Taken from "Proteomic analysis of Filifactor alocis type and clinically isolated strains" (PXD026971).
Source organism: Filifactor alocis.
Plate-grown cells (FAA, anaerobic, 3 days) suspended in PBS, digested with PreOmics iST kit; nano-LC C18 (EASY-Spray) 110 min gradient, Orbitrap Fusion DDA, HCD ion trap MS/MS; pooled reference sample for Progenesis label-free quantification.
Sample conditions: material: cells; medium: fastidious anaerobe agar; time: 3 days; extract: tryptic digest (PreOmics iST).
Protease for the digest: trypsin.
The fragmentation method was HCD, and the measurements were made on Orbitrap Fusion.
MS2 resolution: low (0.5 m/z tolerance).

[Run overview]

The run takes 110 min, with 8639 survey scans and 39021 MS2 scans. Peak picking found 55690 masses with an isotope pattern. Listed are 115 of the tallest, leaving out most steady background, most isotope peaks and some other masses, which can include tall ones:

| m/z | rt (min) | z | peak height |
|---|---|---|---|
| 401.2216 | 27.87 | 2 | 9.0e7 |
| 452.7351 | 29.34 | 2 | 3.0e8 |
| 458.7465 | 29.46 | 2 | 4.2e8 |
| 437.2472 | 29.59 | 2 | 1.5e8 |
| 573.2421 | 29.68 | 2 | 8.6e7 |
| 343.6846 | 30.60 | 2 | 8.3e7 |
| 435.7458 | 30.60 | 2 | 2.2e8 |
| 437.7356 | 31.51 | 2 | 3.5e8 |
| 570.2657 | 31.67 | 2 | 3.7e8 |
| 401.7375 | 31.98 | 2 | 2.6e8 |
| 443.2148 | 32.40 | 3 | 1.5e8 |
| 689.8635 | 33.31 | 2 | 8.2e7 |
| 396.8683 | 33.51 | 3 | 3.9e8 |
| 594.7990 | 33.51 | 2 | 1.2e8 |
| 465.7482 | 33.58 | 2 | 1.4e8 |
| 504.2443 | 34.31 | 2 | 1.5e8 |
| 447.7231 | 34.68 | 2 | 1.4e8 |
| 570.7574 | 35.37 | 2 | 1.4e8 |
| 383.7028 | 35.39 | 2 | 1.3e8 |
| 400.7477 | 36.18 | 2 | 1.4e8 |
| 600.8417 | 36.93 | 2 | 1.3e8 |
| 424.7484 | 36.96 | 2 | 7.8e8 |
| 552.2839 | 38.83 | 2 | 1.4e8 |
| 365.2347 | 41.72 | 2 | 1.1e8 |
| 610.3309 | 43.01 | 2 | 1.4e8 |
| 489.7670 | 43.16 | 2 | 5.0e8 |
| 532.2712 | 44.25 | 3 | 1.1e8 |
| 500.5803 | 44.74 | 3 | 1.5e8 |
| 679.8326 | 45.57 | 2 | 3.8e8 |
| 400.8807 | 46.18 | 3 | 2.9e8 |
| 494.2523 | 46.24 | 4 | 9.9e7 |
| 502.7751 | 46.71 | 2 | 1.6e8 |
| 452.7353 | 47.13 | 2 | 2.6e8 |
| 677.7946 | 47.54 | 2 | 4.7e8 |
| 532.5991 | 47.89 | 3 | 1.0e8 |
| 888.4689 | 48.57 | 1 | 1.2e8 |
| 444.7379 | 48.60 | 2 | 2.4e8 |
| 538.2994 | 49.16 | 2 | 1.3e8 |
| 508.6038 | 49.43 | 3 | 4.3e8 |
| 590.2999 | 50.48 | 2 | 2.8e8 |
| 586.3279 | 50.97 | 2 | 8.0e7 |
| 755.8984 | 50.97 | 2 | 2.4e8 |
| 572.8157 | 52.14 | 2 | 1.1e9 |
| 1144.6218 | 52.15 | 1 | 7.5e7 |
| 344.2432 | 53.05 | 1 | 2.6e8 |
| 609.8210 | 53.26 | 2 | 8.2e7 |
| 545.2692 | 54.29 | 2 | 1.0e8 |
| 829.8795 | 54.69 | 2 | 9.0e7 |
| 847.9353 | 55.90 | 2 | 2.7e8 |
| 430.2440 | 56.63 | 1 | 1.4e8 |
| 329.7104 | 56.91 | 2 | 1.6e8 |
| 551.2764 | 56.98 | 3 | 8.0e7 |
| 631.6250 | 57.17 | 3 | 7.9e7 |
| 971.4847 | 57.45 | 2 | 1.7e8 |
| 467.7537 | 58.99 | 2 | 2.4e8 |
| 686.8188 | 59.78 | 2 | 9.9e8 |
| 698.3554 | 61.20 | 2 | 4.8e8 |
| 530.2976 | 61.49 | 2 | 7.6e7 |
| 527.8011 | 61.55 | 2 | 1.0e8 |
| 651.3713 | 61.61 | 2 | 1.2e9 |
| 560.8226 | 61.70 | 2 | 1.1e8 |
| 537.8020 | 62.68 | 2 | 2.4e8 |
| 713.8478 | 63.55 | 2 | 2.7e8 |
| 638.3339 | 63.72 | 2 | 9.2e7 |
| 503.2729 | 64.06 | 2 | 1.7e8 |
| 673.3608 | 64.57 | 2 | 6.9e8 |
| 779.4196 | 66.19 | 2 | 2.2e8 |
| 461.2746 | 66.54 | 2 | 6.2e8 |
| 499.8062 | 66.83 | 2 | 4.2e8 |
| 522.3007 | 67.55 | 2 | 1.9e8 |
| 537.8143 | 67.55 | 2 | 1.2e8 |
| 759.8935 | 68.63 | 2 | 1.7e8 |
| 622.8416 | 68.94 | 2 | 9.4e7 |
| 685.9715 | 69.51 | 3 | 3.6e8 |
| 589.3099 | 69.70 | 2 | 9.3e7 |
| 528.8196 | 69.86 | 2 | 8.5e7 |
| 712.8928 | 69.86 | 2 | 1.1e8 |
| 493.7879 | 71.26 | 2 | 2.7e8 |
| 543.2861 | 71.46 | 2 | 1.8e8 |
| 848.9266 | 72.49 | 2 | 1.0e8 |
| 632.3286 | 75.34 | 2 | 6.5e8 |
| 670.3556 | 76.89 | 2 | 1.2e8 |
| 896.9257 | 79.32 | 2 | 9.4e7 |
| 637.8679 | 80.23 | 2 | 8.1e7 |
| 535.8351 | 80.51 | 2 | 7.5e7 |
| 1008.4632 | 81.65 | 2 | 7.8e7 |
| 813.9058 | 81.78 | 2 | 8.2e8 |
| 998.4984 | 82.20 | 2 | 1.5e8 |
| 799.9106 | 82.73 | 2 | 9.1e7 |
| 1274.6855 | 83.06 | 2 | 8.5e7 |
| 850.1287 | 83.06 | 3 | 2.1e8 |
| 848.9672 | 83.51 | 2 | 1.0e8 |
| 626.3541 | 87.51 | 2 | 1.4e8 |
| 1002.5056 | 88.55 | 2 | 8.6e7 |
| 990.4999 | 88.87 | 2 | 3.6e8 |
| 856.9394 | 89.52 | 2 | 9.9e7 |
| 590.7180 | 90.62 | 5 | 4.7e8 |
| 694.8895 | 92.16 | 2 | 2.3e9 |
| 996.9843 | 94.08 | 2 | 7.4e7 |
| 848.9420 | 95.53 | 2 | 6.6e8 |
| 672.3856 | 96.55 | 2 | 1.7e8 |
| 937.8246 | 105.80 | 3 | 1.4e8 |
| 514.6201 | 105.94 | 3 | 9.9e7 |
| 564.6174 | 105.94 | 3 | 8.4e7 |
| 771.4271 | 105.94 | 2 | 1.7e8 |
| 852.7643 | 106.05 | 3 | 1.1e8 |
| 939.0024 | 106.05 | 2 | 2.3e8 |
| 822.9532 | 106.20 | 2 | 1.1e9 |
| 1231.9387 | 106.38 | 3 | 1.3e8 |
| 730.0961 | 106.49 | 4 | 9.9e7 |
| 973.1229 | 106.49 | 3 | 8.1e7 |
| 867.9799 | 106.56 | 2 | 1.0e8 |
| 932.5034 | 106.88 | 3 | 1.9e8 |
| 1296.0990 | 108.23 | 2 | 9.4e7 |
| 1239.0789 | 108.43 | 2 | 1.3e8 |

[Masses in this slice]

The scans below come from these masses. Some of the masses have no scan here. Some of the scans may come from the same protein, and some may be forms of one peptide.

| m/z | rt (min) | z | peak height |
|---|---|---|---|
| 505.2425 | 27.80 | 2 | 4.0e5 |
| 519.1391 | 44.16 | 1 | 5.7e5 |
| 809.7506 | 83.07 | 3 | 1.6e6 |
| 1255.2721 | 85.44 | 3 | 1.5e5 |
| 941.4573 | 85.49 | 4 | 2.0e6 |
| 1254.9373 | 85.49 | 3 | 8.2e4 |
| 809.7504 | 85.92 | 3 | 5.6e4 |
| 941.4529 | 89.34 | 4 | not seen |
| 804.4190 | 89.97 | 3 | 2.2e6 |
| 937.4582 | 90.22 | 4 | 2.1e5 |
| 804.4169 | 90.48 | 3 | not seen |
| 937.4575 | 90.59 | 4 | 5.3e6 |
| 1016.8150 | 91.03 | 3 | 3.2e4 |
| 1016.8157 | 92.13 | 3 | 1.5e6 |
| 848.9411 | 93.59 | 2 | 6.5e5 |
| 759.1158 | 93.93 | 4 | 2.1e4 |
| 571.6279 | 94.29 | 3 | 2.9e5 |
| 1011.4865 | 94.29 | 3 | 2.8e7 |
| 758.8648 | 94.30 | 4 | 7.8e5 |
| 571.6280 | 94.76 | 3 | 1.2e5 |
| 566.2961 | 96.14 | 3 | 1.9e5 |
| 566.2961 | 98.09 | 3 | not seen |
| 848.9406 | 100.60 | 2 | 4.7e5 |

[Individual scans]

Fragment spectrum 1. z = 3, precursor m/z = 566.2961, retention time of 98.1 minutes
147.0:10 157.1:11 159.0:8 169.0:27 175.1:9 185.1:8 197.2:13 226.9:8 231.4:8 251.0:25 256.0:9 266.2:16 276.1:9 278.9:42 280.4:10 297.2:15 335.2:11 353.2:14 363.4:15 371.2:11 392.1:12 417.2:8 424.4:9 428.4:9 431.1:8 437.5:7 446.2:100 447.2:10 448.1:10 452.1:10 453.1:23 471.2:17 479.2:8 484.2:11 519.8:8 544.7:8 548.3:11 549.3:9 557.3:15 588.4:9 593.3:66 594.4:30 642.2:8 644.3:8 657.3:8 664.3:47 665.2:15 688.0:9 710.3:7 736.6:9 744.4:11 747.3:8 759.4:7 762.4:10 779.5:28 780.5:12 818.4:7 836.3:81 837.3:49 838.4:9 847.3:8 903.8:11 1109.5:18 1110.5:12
First choice: MFIPVSSVGDAFGLTR, probability 0.99
Interpreted peaks: 446.2 = y4 | 836.3 = y8 | 593.3 = y5 | 837.3 = y8 M+1 | 664.3 = y6 | 278.9 = b2 | 594.4 = y5 M+1 | 779.5 = y7 | 251.0 = a2 | 1109.5 = y11 | 471.2 = b4-H2O | 665.2 = y6 M+1 | 297.2 = y5 2+ | 392.1 = b3 | 780.5 = y7 M+1 | 1110.5 = y11 M+1 | 744.4 = b7-H2O | 157.1 = y1-H2O | 371.2 = y3-H2O | 447.2 = y4 M+1 | 175.1 = y1 | 276.1 = y2 | 431.1 = b8 2+ | 657.3 = b6-H2O | 710.3 = y14 2+ | 818.4 = y8-H2O

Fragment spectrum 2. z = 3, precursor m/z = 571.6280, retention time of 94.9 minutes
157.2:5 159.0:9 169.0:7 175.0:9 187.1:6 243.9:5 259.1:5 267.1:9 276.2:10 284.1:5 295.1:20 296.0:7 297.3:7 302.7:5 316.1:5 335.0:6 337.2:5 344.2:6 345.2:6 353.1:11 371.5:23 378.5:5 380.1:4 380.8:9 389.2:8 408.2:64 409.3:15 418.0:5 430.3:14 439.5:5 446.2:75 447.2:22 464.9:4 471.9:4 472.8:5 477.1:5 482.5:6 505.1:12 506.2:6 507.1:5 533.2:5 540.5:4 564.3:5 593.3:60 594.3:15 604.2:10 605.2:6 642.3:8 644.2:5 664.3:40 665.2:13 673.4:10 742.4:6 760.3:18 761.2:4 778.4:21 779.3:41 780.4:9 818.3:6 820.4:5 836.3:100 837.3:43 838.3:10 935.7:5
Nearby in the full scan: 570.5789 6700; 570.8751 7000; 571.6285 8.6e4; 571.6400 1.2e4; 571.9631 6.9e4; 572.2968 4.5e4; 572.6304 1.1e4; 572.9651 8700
Relative to scan 1, the neutral mass is about 16.00 Da heavier. The peaks in common include scan 1's y1, y2, y4, y5, y6, y7 and y8. Shifted by that mass: scan 1's b2 to 295.1, b3 to 408.2.
First choice: M(+15.99)FIPVSSVGDAFGLTR, probability 0.99
Interpreted peaks: 836.3 = y8 | 446.2 = y4 | 408.2 = b3 | 593.3 = y5 | 837.3 = y8 M+1 | 779.3 = y7 | 664.3 = y6 | 447.2 = y4 M+1 | 778.4 = b7 | 295.1 = b2 | 760.3 = b7-H2O | 594.3 = y5 M+1 | 409.3 = b3 M+1 | 430.3 = b8-H2O 2+ | 665.2 = y6 M+1 | 505.1 = b4 | 604.2 = b5 | 276.2 = y2 | 673.4 = b6-H2O | 175.0 = y1 | 780.4 = y7 M+1 | 267.1 = a2 | 389.2 = y3 | 259.1 = y2-NH3 | 380.1 = a3 | 761.2 = b7-H2O M+1

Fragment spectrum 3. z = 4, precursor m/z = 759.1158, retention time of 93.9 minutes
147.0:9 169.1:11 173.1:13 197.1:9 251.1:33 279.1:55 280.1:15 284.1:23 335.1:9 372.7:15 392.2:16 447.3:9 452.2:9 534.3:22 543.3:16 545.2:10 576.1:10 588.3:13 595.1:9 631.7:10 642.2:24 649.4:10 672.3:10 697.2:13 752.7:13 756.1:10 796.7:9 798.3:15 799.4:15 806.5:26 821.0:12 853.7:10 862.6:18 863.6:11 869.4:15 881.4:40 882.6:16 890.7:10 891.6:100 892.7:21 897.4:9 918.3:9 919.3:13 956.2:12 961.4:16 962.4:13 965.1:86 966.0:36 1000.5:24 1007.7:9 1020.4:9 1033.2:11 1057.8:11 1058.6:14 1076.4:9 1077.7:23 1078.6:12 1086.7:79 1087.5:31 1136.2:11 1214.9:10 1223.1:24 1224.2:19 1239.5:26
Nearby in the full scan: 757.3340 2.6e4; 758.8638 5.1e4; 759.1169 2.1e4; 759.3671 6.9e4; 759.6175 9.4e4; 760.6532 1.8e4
First choice: MFIPVSSVGDAFGLTRDYDYTYSQATK picked at isotope +1, probability 0.99
Interpreted peaks: 891.6 = y15 2+ | 965.1 = y16 2+ | 1086.7 = y19 2+ | 279.1 = b2 | 881.4 = y24 3+ | 251.1 = a2 | 806.5 = y13 2+ | 1239.5 = y10 | 1223.1 = y22 2+ | 1000.5 = y17 2+ | 534.3 = y5 | 961.4 = y8 | 392.2 = b3 | 798.3 = y7 | 697.2 = y6 | 588.3 = b5 | 1136.2 = y20 2+ | 447.3 = y4 | 1076.4 = y9 | 147.0 = y1 | 897.4 = b17 2+ | 918.3 = b9

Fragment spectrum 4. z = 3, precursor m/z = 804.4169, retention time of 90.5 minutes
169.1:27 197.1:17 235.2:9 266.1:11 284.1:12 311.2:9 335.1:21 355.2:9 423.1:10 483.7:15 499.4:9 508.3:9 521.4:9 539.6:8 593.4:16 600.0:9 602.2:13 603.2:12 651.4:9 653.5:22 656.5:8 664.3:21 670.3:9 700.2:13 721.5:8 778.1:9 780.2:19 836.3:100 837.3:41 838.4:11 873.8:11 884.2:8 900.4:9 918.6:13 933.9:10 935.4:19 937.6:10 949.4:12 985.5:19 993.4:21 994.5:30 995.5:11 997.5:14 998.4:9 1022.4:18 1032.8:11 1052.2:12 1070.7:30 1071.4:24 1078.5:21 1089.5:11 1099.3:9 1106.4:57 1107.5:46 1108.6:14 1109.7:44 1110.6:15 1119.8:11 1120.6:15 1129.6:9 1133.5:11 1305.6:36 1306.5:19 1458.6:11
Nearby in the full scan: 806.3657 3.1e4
Compared with scan 1, the neutral mass is about 714.36 Da heavier. Shared peaks include that scan's y5, y6, y8 and y11. Moved by the same mass: scan 1's b2 to 993.4 (b9 here), b3 to 1106.4 (b10 here).
First choice: ATVTADRMFIPVSSVGDAFGLTR, probability 0.99
Interpreted peaks: 836.3 = y8 | 1106.4 = b10 | 1107.5 = b10 M+1 | 1109.7 = y11 | 837.3 = y8 M+1 | 1305.6 = y13 | 1070.7 = y20 2+ | 653.5 = y13 2+ | 664.3 = y6 | 1078.5 = a10 | 993.4 = b9 | 935.4 = y9 | 1306.5 = y13 M+1 | 1022.4 = y10 | 593.4 = y5 | 1110.6 = y11 M+1 | 602.2 = b11 2+ | 1458.6 = b14-H2O | 1089.5 = b10-NH3 | 355.2 = b4-H2O

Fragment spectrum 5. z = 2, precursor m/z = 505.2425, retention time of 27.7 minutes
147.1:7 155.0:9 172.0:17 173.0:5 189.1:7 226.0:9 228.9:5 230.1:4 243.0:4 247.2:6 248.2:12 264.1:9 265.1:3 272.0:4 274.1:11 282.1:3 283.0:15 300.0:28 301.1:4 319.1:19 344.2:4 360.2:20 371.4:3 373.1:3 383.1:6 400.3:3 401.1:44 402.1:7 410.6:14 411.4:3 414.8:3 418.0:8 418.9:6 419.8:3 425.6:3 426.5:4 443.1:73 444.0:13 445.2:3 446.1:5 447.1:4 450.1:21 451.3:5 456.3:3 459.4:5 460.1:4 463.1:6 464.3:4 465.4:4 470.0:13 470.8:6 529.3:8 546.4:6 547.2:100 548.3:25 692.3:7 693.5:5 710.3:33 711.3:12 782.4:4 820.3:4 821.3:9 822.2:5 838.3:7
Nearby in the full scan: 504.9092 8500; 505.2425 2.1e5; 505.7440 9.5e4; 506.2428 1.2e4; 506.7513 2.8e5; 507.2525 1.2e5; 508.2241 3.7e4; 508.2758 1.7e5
First choice: GNQYPMATK, probability 0.99
Interpreted peaks: 547.2 = y5 | 710.3 = y6 | 300.0 = b3 | 548.3 = y5 M+1 | 450.1 = y4 | 319.1 = y3 | 172.0 = b2 | 283.0 = b3-NH3 | 410.6 = y7-H2O 2+ | 248.2 = y2 | 711.3 = y6 M+1 | 274.1 = y5 2+ | 226.0 = y4 2+ | 155.0 = b2-NH3 | 821.3 = y7-NH3 | 529.3 = y5-H2O | 147.1 = y1 | 838.3 = y7 | 692.3 = y6-H2O | 463.1 = b4 | 822.2 = y7-NH3 M+1 | 446.1 = b4-NH3 | 451.3 = y4 M+1 | 820.3 = y7-H2O | 272.0 = a3 | 282.1 = b3-H2O

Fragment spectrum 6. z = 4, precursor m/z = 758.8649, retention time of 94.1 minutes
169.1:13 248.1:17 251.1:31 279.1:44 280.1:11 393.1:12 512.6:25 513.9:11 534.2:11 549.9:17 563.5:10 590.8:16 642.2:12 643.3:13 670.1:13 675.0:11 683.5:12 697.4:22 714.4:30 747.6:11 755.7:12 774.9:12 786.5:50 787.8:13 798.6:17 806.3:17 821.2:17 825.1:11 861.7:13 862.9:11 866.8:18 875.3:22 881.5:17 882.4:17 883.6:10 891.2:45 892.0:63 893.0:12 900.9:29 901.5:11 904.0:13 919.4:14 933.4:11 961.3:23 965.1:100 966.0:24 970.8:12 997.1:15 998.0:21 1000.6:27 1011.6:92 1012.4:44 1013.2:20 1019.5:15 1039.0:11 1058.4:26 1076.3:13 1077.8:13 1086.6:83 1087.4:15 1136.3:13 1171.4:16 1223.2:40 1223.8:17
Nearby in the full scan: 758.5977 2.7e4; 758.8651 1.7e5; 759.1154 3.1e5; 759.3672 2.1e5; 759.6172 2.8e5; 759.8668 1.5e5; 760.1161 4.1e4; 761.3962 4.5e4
First choice: MFIPVSSVGDAFGLTRDYDYTYSQATK, probability 0.99
Interpreted peaks: 965.1 = y16 2+ | 1086.6 = y19 2+ | 891.2 = y15 2+ | 279.1 = b2 | 1223.2 = y22 2+ | 251.1 = a2 | 1000.6 = y17 2+ | 1058.4 = y9-H2O or y18 2+ | 961.3 = y8 | 697.4 = y6 | 806.3 = y13 2+ | 248.1 = y2 | 1076.3 = y9 | 1136.3 = y20 2+ | 534.2 = y5

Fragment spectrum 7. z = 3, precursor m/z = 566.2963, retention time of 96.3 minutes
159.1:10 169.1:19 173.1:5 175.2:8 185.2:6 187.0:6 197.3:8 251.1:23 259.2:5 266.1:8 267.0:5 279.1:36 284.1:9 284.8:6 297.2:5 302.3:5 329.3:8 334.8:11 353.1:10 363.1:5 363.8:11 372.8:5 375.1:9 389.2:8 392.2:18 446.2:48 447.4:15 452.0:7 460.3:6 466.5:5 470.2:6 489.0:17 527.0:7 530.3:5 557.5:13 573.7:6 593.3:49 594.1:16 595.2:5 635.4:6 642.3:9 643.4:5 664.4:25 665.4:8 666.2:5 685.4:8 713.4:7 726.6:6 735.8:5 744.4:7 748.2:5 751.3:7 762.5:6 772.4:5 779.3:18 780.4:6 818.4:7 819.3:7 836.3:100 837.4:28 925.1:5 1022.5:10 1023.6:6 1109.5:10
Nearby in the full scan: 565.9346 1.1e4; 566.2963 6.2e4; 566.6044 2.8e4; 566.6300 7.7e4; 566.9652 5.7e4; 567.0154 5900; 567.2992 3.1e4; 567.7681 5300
Same precursor as scan 1, but 2 min earlier. Recurring here: scan 1's y1, y4, y5, y5 2+, y6, y7, y8 and y11.
First choice: MFIPVSSVGDAFGLTR, probability 0.99
Interpreted peaks: 836.3 = y8 | 593.3 = y5 | 446.2 = y4 | 279.1 = b2 | 837.4 = y8 M+1 | 664.4 = y6 | 251.1 = a2 | 779.3 = y7 | 392.2 = b3 | 594.1 = y5 M+1 | 447.4 = y4 M+1 | 1109.5 = y11 | 1022.5 = y10 | 375.1 = b3-NH3 | 389.2 = y3 | 175.2 = y1 | 665.4 = y6 M+1 | 744.4 = b7-H2O | 1023.6 = y10 M+1 | 780.4 = y7 M+1 | 297.2 = y5 2+

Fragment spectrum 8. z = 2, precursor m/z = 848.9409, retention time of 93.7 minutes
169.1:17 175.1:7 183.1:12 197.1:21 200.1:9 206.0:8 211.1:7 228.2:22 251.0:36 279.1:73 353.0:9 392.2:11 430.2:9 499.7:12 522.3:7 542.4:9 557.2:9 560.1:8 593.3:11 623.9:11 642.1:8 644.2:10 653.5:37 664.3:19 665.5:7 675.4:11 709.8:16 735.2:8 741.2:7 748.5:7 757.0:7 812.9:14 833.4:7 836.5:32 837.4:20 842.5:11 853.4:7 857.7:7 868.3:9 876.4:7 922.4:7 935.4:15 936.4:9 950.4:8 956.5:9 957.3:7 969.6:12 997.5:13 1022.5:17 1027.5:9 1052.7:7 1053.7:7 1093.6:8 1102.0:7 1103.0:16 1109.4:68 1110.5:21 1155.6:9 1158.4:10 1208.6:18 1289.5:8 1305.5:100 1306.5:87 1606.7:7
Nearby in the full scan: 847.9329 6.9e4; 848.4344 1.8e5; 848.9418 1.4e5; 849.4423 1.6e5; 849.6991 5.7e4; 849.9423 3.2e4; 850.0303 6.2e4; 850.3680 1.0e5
The same neutral mass as scan 7, at another charge, but 3 min earlier. The peaks in common include scan 7's b2, b3, y1, y5, y6, y8, y10 and y11.
First choice: MFIPVSSVGDAFGLTR, probability 0.99
Interpreted peaks: 1305.5 = y13 | 1306.5 = y13 M+1 | 279.1 = b2 | 1109.4 = y11 | 653.5 = y13 2+ | 251.0 = a2 | 836.5 = y8 | 1110.5 = y11 M+1 | 837.4 = y8 M+1 | 664.3 = y6 | 1208.6 = y12 | 1022.5 = y10 | 709.8 = y14 2+ | 935.4 = y9 | 593.3 = y5 | 392.2 = b3 | 675.4 = b6 | 936.4 = y9 M+1 | 175.1 = y1 | 833.4 = a8

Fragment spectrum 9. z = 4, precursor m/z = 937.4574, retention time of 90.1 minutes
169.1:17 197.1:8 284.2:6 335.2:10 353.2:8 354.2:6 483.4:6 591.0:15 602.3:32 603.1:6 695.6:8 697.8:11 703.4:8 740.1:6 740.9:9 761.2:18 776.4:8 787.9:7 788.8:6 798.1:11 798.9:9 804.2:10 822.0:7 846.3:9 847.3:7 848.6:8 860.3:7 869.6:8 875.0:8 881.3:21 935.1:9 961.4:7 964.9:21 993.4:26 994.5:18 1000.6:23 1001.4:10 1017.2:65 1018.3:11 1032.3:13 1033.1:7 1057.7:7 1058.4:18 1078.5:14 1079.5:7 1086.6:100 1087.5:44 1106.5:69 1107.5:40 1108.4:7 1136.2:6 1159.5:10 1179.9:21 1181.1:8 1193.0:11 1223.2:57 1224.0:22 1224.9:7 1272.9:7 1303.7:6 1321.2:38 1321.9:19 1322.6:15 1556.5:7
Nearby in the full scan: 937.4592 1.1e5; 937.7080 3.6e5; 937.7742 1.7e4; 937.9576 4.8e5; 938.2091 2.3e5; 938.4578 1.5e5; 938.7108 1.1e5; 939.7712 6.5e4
Compared with scan 6, the neutral mass is about 714.37 Da heavier. The peaks in common include that scan's y8, y16 2+, y17 2+, y19 2+, y20 2+ and y22 2+. Shifted by that mass: scan 6's b2 to 993.4 (b9 here).
First choice: ATVTADRMFIPVSSVGDAFGLTRDYDYTYSQATK, probability 0.90
Interpreted peaks: 1086.6 = y19 2+ | 1106.5 = b10 | 1223.2 = y22 2+ | 1107.5 = b10 M+1 | 1321.2 = y24 2+ | 602.3 = b11 2+ | 993.4 = b9 | 1000.6 = y17 2+ | 881.3 = y24 3+ | 1179.9 = y21 2+ | 964.9 = y16 2+ | 1058.4 = y9-H2O or y18 2+ | 994.5 = b9 M+1 | 1078.5 = a10 | 1159.5 = y31 3+ | 846.3 = b8 | 695.6 = b13 2+ | 961.4 = y8 | 1272.9 = y23 2+ | 1136.2 = y20 2+

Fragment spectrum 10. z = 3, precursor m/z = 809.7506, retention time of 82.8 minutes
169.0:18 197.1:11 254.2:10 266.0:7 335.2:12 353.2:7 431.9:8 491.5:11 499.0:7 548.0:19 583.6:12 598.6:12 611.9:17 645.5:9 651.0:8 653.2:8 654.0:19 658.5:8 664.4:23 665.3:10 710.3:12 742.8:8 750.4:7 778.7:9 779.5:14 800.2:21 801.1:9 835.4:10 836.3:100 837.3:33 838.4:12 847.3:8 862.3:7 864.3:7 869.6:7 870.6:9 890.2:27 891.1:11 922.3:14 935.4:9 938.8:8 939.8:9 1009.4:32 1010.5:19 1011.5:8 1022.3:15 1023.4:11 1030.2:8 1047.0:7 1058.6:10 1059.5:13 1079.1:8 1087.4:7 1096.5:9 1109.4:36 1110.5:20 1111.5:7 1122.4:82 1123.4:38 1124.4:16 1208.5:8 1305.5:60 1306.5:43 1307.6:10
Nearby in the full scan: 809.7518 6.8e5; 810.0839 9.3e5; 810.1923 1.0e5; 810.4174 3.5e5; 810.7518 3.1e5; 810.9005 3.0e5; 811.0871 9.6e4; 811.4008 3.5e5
Against scan 4, this peptide measures about 16.00 Da heavier. Recurring here: scan 4's y6, y8, y9, y10, y11, y13 and y13 2+. Shifted by that mass: scan 4's b9 to 1009.4, b10 to 1122.4.
First choice: ATVTADRM(+15.99)FIPVSSVGDAFGLTR, probability 0.90
Interpreted peaks: 836.3 = y8 | 1122.4 = b10 | 1305.5 = y13 | 1306.5 = y13 M+1 | 1123.4 = b10 M+1 | 1109.4 = y11 | 837.3 = y8 M+1 | 1009.4 = b9 | 664.4 = y6 | 1110.5 = y11 M+1 | 1010.5 = b9 M+1 | 1022.3 = y10 | 710.3 = y14 2+ | 1023.4 = y10 M+1 | 665.3 = y6 M+1 | 935.4 = y9 | 653.2 = y13 2+ | 431.9 = b8 2+ | 1208.5 = y12 | 862.3 = b8

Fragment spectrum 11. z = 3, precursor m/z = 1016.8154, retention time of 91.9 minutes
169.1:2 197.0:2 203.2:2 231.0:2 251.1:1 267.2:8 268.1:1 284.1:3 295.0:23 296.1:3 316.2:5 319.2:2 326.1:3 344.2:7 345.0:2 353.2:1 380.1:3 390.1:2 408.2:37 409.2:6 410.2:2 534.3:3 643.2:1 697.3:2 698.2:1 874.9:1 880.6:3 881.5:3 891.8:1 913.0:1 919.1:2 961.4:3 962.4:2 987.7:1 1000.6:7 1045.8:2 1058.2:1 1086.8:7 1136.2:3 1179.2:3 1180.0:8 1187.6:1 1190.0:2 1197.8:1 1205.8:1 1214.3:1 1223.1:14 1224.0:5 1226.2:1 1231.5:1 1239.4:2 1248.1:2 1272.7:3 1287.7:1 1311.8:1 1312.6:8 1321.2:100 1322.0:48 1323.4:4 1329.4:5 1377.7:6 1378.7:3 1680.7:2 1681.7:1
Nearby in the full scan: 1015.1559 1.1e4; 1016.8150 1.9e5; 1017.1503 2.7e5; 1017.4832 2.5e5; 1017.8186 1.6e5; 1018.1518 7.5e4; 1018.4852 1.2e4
Relative to scan 6, the neutral mass is about 15.99 Da heavier. The peaks in common include scan 6's y5, y8, y17 2+, y19 2+, y20 2+ and y22 2+. Moved by the same mass: scan 6's b2 to 295.0.
First choice: M(+15.99)FIPVSSVGDAFGLTRDYDYTYSQATK, probability 0.99
Interpreted peaks: 1321.2 = y24 2+ | 408.2 = b3 | 295.0 = b2 | 1223.1 = y22 2+ | 267.2 = a2 | 1180.0 = y21 2+ | 1086.8 = y19 2+ | 1000.6 = y17 2+ | 1377.7 = y25 2+ | 409.2 = b3 M+1 | 380.1 = a3 | 534.3 = y5 | 1272.7 = y23 2+ | 961.4 = y8 | 1136.2 = y20 2+ | 231.0 = y2-NH3 | 319.2 = y3 | 962.4 = y8 M+1

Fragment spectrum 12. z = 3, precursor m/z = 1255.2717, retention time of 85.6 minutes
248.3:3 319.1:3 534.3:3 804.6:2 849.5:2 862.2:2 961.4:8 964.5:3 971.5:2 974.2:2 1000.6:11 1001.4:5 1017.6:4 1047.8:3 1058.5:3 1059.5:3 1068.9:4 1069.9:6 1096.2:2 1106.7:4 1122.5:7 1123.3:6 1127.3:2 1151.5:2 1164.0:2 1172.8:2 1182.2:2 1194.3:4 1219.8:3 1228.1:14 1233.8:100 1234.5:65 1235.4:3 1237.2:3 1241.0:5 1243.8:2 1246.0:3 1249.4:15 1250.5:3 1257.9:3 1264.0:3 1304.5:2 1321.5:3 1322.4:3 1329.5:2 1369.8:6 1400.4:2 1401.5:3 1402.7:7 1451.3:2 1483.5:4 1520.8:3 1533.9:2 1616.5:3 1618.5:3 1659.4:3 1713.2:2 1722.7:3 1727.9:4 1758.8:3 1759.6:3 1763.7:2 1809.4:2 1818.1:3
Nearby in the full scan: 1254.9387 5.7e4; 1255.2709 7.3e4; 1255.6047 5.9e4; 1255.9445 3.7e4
First choice: ATVTADRM(+15.99)FIPVSSVGDAFGLTRDYDYTYSQATK picked at isotope +1, probability 0.90
Interpreted peaks: 1249.4 = precursor-H2O 3+ | 1000.6 = y17 2+ | 961.4 = y8 | 1122.5 = b10 | 1483.5 = b27 2+ | 534.3 = y5 | 248.3 = y2 | 319.1 = y3 | 1451.3 = y26 2+ | 1533.9 = b28 2+

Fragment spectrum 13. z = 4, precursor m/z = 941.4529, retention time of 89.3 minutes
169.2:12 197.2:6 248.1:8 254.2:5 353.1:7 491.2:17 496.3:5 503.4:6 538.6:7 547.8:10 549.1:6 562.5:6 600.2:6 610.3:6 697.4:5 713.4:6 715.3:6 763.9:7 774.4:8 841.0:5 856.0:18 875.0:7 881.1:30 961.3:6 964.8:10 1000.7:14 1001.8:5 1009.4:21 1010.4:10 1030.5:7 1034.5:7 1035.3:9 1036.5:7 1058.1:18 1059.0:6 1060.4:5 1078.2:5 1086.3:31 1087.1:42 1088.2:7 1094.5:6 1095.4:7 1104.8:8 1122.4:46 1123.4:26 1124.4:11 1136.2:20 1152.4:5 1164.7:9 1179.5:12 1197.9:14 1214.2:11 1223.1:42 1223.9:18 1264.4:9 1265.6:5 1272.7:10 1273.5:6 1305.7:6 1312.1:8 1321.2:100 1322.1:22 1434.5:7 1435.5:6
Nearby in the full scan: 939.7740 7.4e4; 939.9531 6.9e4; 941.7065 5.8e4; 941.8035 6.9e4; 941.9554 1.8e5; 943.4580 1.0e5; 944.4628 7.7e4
Against scan 9, this peptide measures about 15.98 Da heavier. Recurring here: scan 9's y17 2+, y19 2+, y20 2+, y21 2+, y22 2+, y23 2+, y24 2+ and y24 3+. Moved by the same mass, divided by the ion's charge: that scan's b9 to 1009.4, b10 to 1122.4, b11 2+ to 610.3, y31 3+ to 1164.7.
First choice: ATVTADRM(+15.99)FIPVSSVGDAFGLTRDYDYTYSQATK, probability 0.99
Interpreted peaks: 1321.2 = y24 2+ | 1122.4 = b10 | 1223.1 = y22 2+ | 1086.3 = y19 2+ | 881.1 = y24 3+ | 1123.4 = b10 M+1 | 1009.4 = b9 | 1136.2 = y20 2+ | 1058.1 = y18 2+ | 1197.9 = y32 3+ | 1000.7 = y17 2+ | 1179.5 = y21 2+ | 1214.2 = y22-H2O 2+ | 1010.4 = b9 M+1 | 1272.7 = y23 2+ | 964.8 = y16 2+ | 1164.7 = y31 3+ | 248.1 = y2 | 1312.1 = y24-H2O 2+ | 715.3 = b7 | 961.3 = y8 | 610.3 = b11 2+ | 254.2 = b3-H2O

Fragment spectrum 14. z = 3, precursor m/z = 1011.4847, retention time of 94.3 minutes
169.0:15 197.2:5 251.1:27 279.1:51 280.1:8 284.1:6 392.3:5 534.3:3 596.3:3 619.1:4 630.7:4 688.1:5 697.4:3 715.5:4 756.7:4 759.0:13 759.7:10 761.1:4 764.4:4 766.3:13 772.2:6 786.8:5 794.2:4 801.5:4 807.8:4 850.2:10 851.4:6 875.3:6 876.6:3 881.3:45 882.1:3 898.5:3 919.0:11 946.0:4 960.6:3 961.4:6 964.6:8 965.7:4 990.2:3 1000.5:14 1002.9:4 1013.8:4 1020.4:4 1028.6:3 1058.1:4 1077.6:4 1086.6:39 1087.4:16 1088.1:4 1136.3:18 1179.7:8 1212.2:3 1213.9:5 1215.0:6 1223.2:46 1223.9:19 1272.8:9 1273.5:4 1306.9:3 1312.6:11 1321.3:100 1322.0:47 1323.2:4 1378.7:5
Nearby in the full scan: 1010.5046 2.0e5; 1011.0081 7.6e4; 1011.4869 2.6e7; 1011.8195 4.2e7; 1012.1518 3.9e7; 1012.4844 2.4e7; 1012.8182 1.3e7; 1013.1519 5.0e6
The same neutral mass as scan 6, at another charge and at about the same time. The peaks in common include that scan's b2, y5, y6, y8, y17 2+, y19 2+, y20 2+ and y22 2+.
First choice: MFIPVSSVGDAFGLTRDYDYTYSQATK, probability 0.99
Interpreted peaks: 1321.3 = y24 2+ | 279.1 = b2 | 1223.2 = y22 2+ | 881.3 = y24 3+ | 1086.6 = y19 2+ | 251.1 = a2 | 1136.3 = y20 2+ | 1000.5 = y17 2+ | 919.0 = y25 3+ | 1312.6 = y24-NH3 2+ or y24-H2O 2+ | 1272.8 = y23 2+ | 1179.7 = y21 2+ | 961.4 = y8 | 392.3 = b3 | 1058.1 = y18 2+ | 534.3 = y5 | 697.4 = y6

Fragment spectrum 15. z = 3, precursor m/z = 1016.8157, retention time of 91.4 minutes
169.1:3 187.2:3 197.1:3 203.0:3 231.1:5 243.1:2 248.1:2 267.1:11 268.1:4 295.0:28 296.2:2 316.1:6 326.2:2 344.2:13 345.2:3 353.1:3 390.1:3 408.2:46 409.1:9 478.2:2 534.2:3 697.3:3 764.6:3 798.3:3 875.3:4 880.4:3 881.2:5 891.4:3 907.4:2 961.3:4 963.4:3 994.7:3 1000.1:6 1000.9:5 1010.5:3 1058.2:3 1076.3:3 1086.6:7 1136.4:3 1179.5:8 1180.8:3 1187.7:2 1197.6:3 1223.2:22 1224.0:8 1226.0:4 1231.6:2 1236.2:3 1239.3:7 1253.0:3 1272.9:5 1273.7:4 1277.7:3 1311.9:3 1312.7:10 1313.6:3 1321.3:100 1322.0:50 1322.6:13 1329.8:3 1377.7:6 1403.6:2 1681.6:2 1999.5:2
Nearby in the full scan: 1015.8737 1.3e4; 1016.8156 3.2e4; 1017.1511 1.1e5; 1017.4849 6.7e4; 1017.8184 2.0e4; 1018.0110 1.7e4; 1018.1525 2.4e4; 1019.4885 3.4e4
Same precursor as scan 11 and at about the same time. The peaks in common include that scan's b2, b3, y5, y8, y19 2+, y22 2+, y24 2+ and y25 2+.
First choice: M(+15.99)FIPVSSVGDAFGLTRDYDYTYSQATK, probability 0.99
Interpreted peaks: 1321.3 = y24 2+ | 408.2 = b3 | 295.0 = b2 | 1223.2 = y22 2+ | 267.1 = a2 | 409.1 = b3 M+1 | 1179.5 = y21 2+ | 1086.6 = y19 2+ | 1377.7 = y25 2+ | 231.1 = y2-NH3 | 881.2 = y24 3+ | 961.3 = y8 | 697.3 = y6 | 534.2 = y5 | 1076.3 = y9 | 798.3 = y7 | 390.1 = b3-H2O | 891.4 = y15 2+ | 248.1 = y2

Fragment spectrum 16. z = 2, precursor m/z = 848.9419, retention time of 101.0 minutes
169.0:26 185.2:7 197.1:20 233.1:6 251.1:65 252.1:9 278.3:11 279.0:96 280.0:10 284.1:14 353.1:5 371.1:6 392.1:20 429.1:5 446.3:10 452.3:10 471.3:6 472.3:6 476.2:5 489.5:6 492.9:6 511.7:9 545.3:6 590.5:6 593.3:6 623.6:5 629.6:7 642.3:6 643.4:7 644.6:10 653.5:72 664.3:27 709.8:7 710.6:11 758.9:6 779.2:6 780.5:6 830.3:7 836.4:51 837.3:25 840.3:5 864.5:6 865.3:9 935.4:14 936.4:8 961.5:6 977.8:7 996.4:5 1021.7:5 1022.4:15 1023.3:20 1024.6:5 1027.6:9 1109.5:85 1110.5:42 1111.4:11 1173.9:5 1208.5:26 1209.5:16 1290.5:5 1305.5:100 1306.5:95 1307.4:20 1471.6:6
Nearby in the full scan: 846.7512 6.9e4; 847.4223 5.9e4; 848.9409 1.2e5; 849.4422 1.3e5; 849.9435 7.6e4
Same precursor as scan 8, but 7 min later. The peaks in common include that scan's y8, y9, y10, y11, y12, y13, y13 2+ and y14 2+.
First choice: MFIPVSSVGDAFGLTR, probability 0.99
Interpreted peaks: 1305.5 = y13 | 279.0 = b2 | 1306.5 = y13 M+1 | 1109.5 = y11 | 653.5 = y13 2+ | 251.1 = a2 | 836.4 = y8 | 1110.5 = y11 M+1 | 664.3 = y6 | 1208.5 = y12 | 837.3 = y8 M+1 | 392.1 = b3 | 1209.5 = y12 M+1 | 1022.4 = y10 | 935.4 = y9 | 446.3 = y4 | 511.7 = y10 2+ | 936.4 = y9 M+1 | 709.8 = y14 2+ | 779.2 = y7 | 593.3 = y5 | 371.1 = y3-H2O | 471.3 = b4-H2O | 1290.5 = b13-H2O | 429.1 = y4-NH3

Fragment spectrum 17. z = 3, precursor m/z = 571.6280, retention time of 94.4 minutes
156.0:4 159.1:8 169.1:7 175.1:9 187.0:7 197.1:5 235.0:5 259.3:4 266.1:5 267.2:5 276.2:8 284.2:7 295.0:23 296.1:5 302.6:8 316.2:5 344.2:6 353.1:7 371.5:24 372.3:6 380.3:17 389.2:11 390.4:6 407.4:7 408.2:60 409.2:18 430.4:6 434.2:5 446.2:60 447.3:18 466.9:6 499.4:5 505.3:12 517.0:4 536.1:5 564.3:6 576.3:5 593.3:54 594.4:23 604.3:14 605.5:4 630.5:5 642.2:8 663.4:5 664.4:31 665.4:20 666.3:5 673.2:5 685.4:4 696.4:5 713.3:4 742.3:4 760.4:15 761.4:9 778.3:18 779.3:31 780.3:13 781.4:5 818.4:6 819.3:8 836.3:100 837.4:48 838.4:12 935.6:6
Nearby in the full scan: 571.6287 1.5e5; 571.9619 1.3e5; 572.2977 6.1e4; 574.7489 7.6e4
The same precursor as scan 2 and at about the same time. Shared peaks include scan 2's y1, y2, y3, y4, y5, y6, y7 and y8.
First choice: M(+15.99)FIPVSSVGDAFGLTR, probability 0.99
Interpreted peaks: 836.3 = y8 | 446.2 = y4 | 408.2 = b3 | 593.3 = y5 | 837.4 = y8 M+1 | 779.3 = y7 | 664.4 = y6 | 295.0 = b2 | 594.4 = y5 M+1 | 447.3 = y4 M+1 | 778.3 = b7 | 409.2 = b3 M+1 | 760.4 = b7-H2O | 604.3 = b5 | 780.3 = y7 M+1 | 505.3 = b4 | 389.2 = y3 | 761.4 = b7-H2O M+1 | 175.1 = y1 | 276.2 = y2 | 818.4 = y8-H2O | 267.2 = a2 | 605.5 = b5 M+1

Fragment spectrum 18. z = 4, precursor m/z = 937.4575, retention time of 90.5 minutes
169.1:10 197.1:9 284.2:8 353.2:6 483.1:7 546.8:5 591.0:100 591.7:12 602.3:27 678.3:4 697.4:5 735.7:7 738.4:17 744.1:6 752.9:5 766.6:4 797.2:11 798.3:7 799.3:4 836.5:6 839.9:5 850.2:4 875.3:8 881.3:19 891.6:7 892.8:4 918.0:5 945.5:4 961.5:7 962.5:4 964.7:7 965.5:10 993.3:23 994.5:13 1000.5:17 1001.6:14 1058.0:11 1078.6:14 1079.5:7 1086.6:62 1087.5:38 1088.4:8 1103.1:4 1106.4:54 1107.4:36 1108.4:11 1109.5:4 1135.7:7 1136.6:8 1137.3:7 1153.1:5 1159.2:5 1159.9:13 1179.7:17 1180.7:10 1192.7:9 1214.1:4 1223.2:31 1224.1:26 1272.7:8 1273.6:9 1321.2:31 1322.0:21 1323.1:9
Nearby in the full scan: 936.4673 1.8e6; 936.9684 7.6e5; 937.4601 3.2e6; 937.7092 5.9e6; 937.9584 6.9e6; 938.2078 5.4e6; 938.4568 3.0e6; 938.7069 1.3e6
The same precursor as scan 9 and at about the same time. Recurring here: scan 9's y8, y17 2+, y19 2+, y21 2+, y22 2+, y23 2+, y24 2+ and y24 3+.
First choice: ATVTADRMFIPVSSVGDAFGLTRDYDYTYSQATK, probability 0.99
Interpreted peaks: 1086.6 = y19 2+ | 1106.4 = b10 | 1107.4 = b10 M+1 | 1223.2 = y22 2+ | 1321.2 = y24 2+ | 602.3 = b11 2+ | 993.3 = b9 | 881.3 = y24 3+ | 1179.7 = y21 2+ | 1000.5 = y17 2+ | 1078.6 = a10 | 994.5 = b9 M+1 | 1058.0 = y18 2+ | 1192.7 = y32 3+ | 1272.7 = y23 2+ | 961.5 = y8 | 962.5 = y8 M+1 | 1214.1 = y22-H2O 2+

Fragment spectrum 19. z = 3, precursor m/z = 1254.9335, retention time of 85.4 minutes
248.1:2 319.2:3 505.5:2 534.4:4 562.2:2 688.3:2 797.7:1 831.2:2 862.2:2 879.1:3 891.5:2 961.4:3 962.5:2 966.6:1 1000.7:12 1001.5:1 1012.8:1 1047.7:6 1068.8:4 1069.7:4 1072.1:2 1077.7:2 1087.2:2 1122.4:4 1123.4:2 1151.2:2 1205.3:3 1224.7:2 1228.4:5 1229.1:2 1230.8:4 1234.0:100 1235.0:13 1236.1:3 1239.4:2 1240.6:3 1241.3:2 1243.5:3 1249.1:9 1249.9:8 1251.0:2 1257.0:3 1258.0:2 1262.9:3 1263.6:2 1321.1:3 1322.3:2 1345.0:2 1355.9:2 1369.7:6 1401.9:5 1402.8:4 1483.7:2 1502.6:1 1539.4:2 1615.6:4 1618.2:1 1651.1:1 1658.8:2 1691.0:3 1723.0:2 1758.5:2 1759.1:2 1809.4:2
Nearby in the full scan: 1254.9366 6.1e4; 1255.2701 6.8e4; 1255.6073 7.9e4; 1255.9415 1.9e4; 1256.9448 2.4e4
Same neutral mass as scan 13, at another charge, but 4 min earlier. The peaks in common include scan 13's b10, y2, y8, y17 2+ and y24 2+.
First choice: ATVTADRM(+15.99)FIPVSSVGDAFGLTRDYDYTYSQATK, probability 0.90
Interpreted peaks: 1000.7 = y17 2+ | 1249.1 = precursor-H2O 3+ | 1401.9 = b26 2+ | 1615.6 = b29 2+ | 1122.4 = b10 | 534.4 = y5 | 961.4 = y8 | 1321.1 = y24 2+ | 1205.3 = b23 2+ | 319.2 = y3 | 248.1 = y2 | 1723.0 = b31 2+ | 1123.4 = b10 M+1 | 962.5 = y8 M+1 | 1239.4 = y10 | 505.5 = b9 2+ | 891.5 = y15 2+

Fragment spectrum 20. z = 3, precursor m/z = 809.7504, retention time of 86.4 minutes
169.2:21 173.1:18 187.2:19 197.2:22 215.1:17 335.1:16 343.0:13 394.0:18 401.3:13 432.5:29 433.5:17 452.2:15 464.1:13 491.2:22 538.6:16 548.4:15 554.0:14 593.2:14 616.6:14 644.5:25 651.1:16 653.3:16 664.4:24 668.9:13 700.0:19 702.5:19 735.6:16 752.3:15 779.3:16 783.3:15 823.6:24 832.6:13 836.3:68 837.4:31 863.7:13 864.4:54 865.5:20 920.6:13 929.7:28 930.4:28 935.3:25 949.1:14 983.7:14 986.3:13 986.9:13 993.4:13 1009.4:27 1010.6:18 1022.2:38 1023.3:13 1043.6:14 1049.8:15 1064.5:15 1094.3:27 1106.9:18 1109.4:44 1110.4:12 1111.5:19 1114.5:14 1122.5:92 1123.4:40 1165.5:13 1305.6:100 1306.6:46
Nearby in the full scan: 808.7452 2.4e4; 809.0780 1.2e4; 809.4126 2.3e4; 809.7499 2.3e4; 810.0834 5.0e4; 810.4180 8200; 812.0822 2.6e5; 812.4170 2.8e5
Same precursor as scan 10, but 4 min later. The peaks in common include that scan's b9, b10, y6, y8, y11, y13 and y13 2+.
First choice: ATVTADRM(+15.99)FIPVSSVGDAFGLTR, probability 0.99
Interpreted peaks: 1305.6 = y13 | 1122.5 = b10 | 836.3 = y8 | 1306.6 = y13 M+1 | 1109.4 = y11 | 1123.4 = b10 M+1 | 837.4 = y8 M+1 | 1009.4 = b9 | 935.3 = y9 or y17 2+ | 664.4 = y6 | 1010.6 = b9 M+1 | 173.1 = b2 | 779.3 = y7 | 653.3 = y13 2+ | 783.3 = y15 2+ | 593.2 = y5 | 1110.4 = y11 M+1

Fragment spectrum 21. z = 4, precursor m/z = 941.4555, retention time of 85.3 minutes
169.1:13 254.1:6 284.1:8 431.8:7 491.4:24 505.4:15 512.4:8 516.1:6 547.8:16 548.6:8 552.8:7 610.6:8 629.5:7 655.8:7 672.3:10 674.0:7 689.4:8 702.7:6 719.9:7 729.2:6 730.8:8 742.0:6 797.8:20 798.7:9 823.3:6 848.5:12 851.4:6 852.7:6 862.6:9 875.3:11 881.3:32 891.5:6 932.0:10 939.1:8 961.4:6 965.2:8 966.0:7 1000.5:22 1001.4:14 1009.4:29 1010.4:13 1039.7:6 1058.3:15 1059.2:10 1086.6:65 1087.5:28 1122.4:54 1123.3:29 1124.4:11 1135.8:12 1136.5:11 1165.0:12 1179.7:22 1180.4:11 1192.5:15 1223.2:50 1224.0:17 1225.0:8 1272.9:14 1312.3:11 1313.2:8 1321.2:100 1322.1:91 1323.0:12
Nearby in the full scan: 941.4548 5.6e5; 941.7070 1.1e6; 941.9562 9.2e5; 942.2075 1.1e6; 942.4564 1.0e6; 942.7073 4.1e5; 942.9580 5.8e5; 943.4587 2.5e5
Same precursor as scan 13, but 4 min earlier. Shared peaks include scan 13's y18 2+, y19 2+, y20 2+, y21 2+, y22 2+, y23 2+, y24 2+ and y24 3+.
First choice: ATVTADRM(+15.99)FIPVSSVGDAFGLTRDYDYTYSQATK, probability 0.90
Interpreted peaks: 1321.2 = y24 2+ | 1086.6 = y19 2+ | 1122.4 = b10 | 1223.2 = y22 2+ | 881.3 = y24 3+ | 1123.3 = b10 M+1 | 1009.4 = b9 | 1000.5 = y17 2+ | 1179.7 = y21 2+ | 505.4 = b9 2+ | 1058.3 = y18 2+ | 1272.9 = y23 2+ | 1010.4 = b9 M+1 | 1312.3 = y24-H2O 2+ | 1136.5 = y20 2+ | 862.6 = b8 | 610.6 = b11 2+ | 965.2 = y16 2+ | 431.8 = b8 2+ | 254.1 = b3-H2O | 961.4 = y8 | 891.5 = y15 2+

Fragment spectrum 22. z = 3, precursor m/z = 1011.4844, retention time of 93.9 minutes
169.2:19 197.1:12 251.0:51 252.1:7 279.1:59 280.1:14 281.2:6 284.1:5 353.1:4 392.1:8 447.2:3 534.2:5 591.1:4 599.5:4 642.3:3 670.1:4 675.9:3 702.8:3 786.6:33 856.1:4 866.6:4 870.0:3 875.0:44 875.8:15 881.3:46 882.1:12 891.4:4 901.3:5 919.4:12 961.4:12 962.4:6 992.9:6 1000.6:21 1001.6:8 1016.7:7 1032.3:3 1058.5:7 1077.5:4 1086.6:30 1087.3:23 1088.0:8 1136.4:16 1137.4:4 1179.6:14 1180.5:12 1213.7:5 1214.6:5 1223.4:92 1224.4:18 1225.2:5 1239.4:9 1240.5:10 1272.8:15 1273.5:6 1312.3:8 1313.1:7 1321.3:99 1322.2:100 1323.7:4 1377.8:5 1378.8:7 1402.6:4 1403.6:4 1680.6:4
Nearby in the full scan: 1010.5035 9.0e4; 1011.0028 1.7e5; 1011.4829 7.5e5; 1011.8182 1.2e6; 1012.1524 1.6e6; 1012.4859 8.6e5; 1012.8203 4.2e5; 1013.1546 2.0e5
The same neutral mass as scan 6, at another charge and at about the same time. The peaks in common include that scan's b2, y5, y8, y15 2+, y17 2+, y19 2+, y20 2+ and y22 2+.
First choice: MFIPVSSVGDAFGLTRDYDYTYSQATK, probability 0.99
Interpreted peaks: 1321.3 = y24 2+ | 1223.4 = y22 2+ | 279.1 = b2 | 251.0 = a2 | 881.3 = y24 3+ | 786.6 = y21 3+ | 1086.6 = y19 2+ | 1000.6 = y17 2+ | 1136.4 = y20 2+ | 1272.8 = y23 2+ | 1179.6 = y21 2+ | 961.4 = y8 | 1239.4 = y10 | 1312.3 = y24-H2O 2+ | 392.1 = b3 | 962.4 = y8 M+1 | 1377.8 = y25 2+ | 534.2 = y5 | 1077.5 = y19-H2O 2+ | 891.4 = y15 2+ | 447.2 = y4

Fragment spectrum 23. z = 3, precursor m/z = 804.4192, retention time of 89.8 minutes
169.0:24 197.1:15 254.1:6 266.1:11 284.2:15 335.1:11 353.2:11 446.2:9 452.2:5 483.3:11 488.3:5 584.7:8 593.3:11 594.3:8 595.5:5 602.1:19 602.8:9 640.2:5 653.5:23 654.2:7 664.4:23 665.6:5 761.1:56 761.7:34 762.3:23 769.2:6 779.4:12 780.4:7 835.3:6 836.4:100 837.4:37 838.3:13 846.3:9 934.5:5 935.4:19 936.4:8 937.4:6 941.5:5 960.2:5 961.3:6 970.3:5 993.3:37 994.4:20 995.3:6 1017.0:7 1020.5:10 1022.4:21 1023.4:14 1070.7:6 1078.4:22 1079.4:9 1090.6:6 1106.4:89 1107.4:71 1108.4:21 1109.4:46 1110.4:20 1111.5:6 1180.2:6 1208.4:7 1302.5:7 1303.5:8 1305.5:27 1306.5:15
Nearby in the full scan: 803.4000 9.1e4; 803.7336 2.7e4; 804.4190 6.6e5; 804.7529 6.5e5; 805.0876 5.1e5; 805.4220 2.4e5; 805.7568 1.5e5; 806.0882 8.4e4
Same precursor as scan 4. Recurring here: that scan's y6, y8, y9, y10, y11, y13, y13 2+ and y20 2+.
First choice: ATVTADRMFIPVSSVGDAFGLTR, probability 0.99
Interpreted peaks: 836.4 = y8 | 1106.4 = b10 | 1107.4 = b10 M+1 | 1109.4 = y11 | 993.3 = b9 | 837.4 = y8 M+1 | 1305.5 = y13 | 664.4 = y6 | 653.5 = y13 2+ | 1022.4 = y10 | 994.4 = b9 M+1 | 1110.4 = y11 M+1 | 935.4 = y9 | 602.1 = b11 2+ | 1306.5 = y13 M+1 | 1023.4 = y10 M+1 | 779.4 = y7 or b15-H2O 2+ | 593.3 = y5 | 446.2 = y4 | 846.3 = b8 | 936.4 = y9 M+1 | 1302.5 = b12 | 1208.4 = y12 | 1070.7 = y20 2+ | 254.1 = b3-H2O | 665.6 = y6 M+1

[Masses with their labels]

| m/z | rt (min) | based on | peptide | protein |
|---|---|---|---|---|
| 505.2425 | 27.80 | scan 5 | GNQYPMATK | Copper amine oxidase domain protein (D6GSY8) |
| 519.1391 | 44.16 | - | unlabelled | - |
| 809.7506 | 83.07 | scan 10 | ATVTADRM(+15.99)FIPVSSVGDAFGLTR | Copper amine oxidase domain protein (D6GSY8) |
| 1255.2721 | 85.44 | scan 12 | ATVTADRM(+15.99)FIPVSSVGDAFGLTRDYDYTYSQATK picked at isotope +1 | Copper amine oxidase domain protein (D6GSY8) |
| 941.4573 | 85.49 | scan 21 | ATVTADRM(+15.99)FIPVSSVGDAFGLTRDYDYTYSQATK | Copper amine oxidase domain protein (D6GSY8) |
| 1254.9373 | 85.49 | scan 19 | ATVTADRM(+15.99)FIPVSSVGDAFGLTRDYDYTYSQATK | Copper amine oxidase domain protein (D6GSY8) |
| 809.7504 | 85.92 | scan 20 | ATVTADRM(+15.99)FIPVSSVGDAFGLTR | Copper amine oxidase domain protein (D6GSY8) |
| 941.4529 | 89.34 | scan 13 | ATVTADRM(+15.99)FIPVSSVGDAFGLTRDYDYTYSQATK | Copper amine oxidase domain protein (D6GSY8) |
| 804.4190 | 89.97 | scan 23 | ATVTADRMFIPVSSVGDAFGLTR | Copper amine oxidase domain protein (D6GSY8) |
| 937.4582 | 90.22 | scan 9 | ATVTADRMFIPVSSVGDAFGLTRDYDYTYSQATK | Copper amine oxidase domain protein (D6GSY8) |
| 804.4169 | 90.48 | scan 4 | ATVTADRMFIPVSSVGDAFGLTR | Copper amine oxidase domain protein (D6GSY8) |
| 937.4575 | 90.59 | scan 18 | ATVTADRMFIPVSSVGDAFGLTRDYDYTYSQATK | Copper amine oxidase domain protein (D6GSY8) |
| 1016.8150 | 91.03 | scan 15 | M(+15.99)FIPVSSVGDAFGLTRDYDYTYSQATK | Copper amine oxidase domain protein (D6GSY8) |
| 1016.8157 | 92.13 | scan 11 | M(+15.99)FIPVSSVGDAFGLTRDYDYTYSQATK | Copper amine oxidase domain protein (D6GSY8) |
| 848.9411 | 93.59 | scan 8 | MFIPVSSVGDAFGLTR | Copper amine oxidase domain protein (D6GSY8) |
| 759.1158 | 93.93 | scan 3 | MFIPVSSVGDAFGLTRDYDYTYSQATK picked at isotope +1 | Copper amine oxidase domain protein (D6GSY8) |
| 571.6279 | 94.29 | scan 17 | M(+15.99)FIPVSSVGDAFGLTR | Copper amine oxidase domain protein (D6GSY8) |
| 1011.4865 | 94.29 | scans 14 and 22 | MFIPVSSVGDAFGLTRDYDYTYSQATK | Copper amine oxidase domain protein (D6GSY8) |
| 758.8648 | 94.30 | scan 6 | MFIPVSSVGDAFGLTRDYDYTYSQATK | Copper amine oxidase domain protein (D6GSY8) |
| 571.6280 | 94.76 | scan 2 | M(+15.99)FIPVSSVGDAFGLTR | Copper amine oxidase domain protein (D6GSY8) |
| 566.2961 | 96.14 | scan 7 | MFIPVSSVGDAFGLTR | Copper amine oxidase domain protein (D6GSY8) |
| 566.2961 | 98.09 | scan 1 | MFIPVSSVGDAFGLTR | Copper amine oxidase domain protein (D6GSY8) |
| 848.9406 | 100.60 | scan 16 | MFIPVSSVGDAFGLTR | Copper amine oxidase domain protein (D6GSY8) |

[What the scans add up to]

- Scans 1, 2, 3, 4, 5, 6, 7, 8, 9, 10, 11, 12, 13, 14, 15, 16, 17, 18, 19, 20, 21, 22 and 23: 5 peptides of Copper amine oxidase domain protein (HMPREF0389_01225, D6GSY8). These scans cover residues 658-700 of its 732 residues.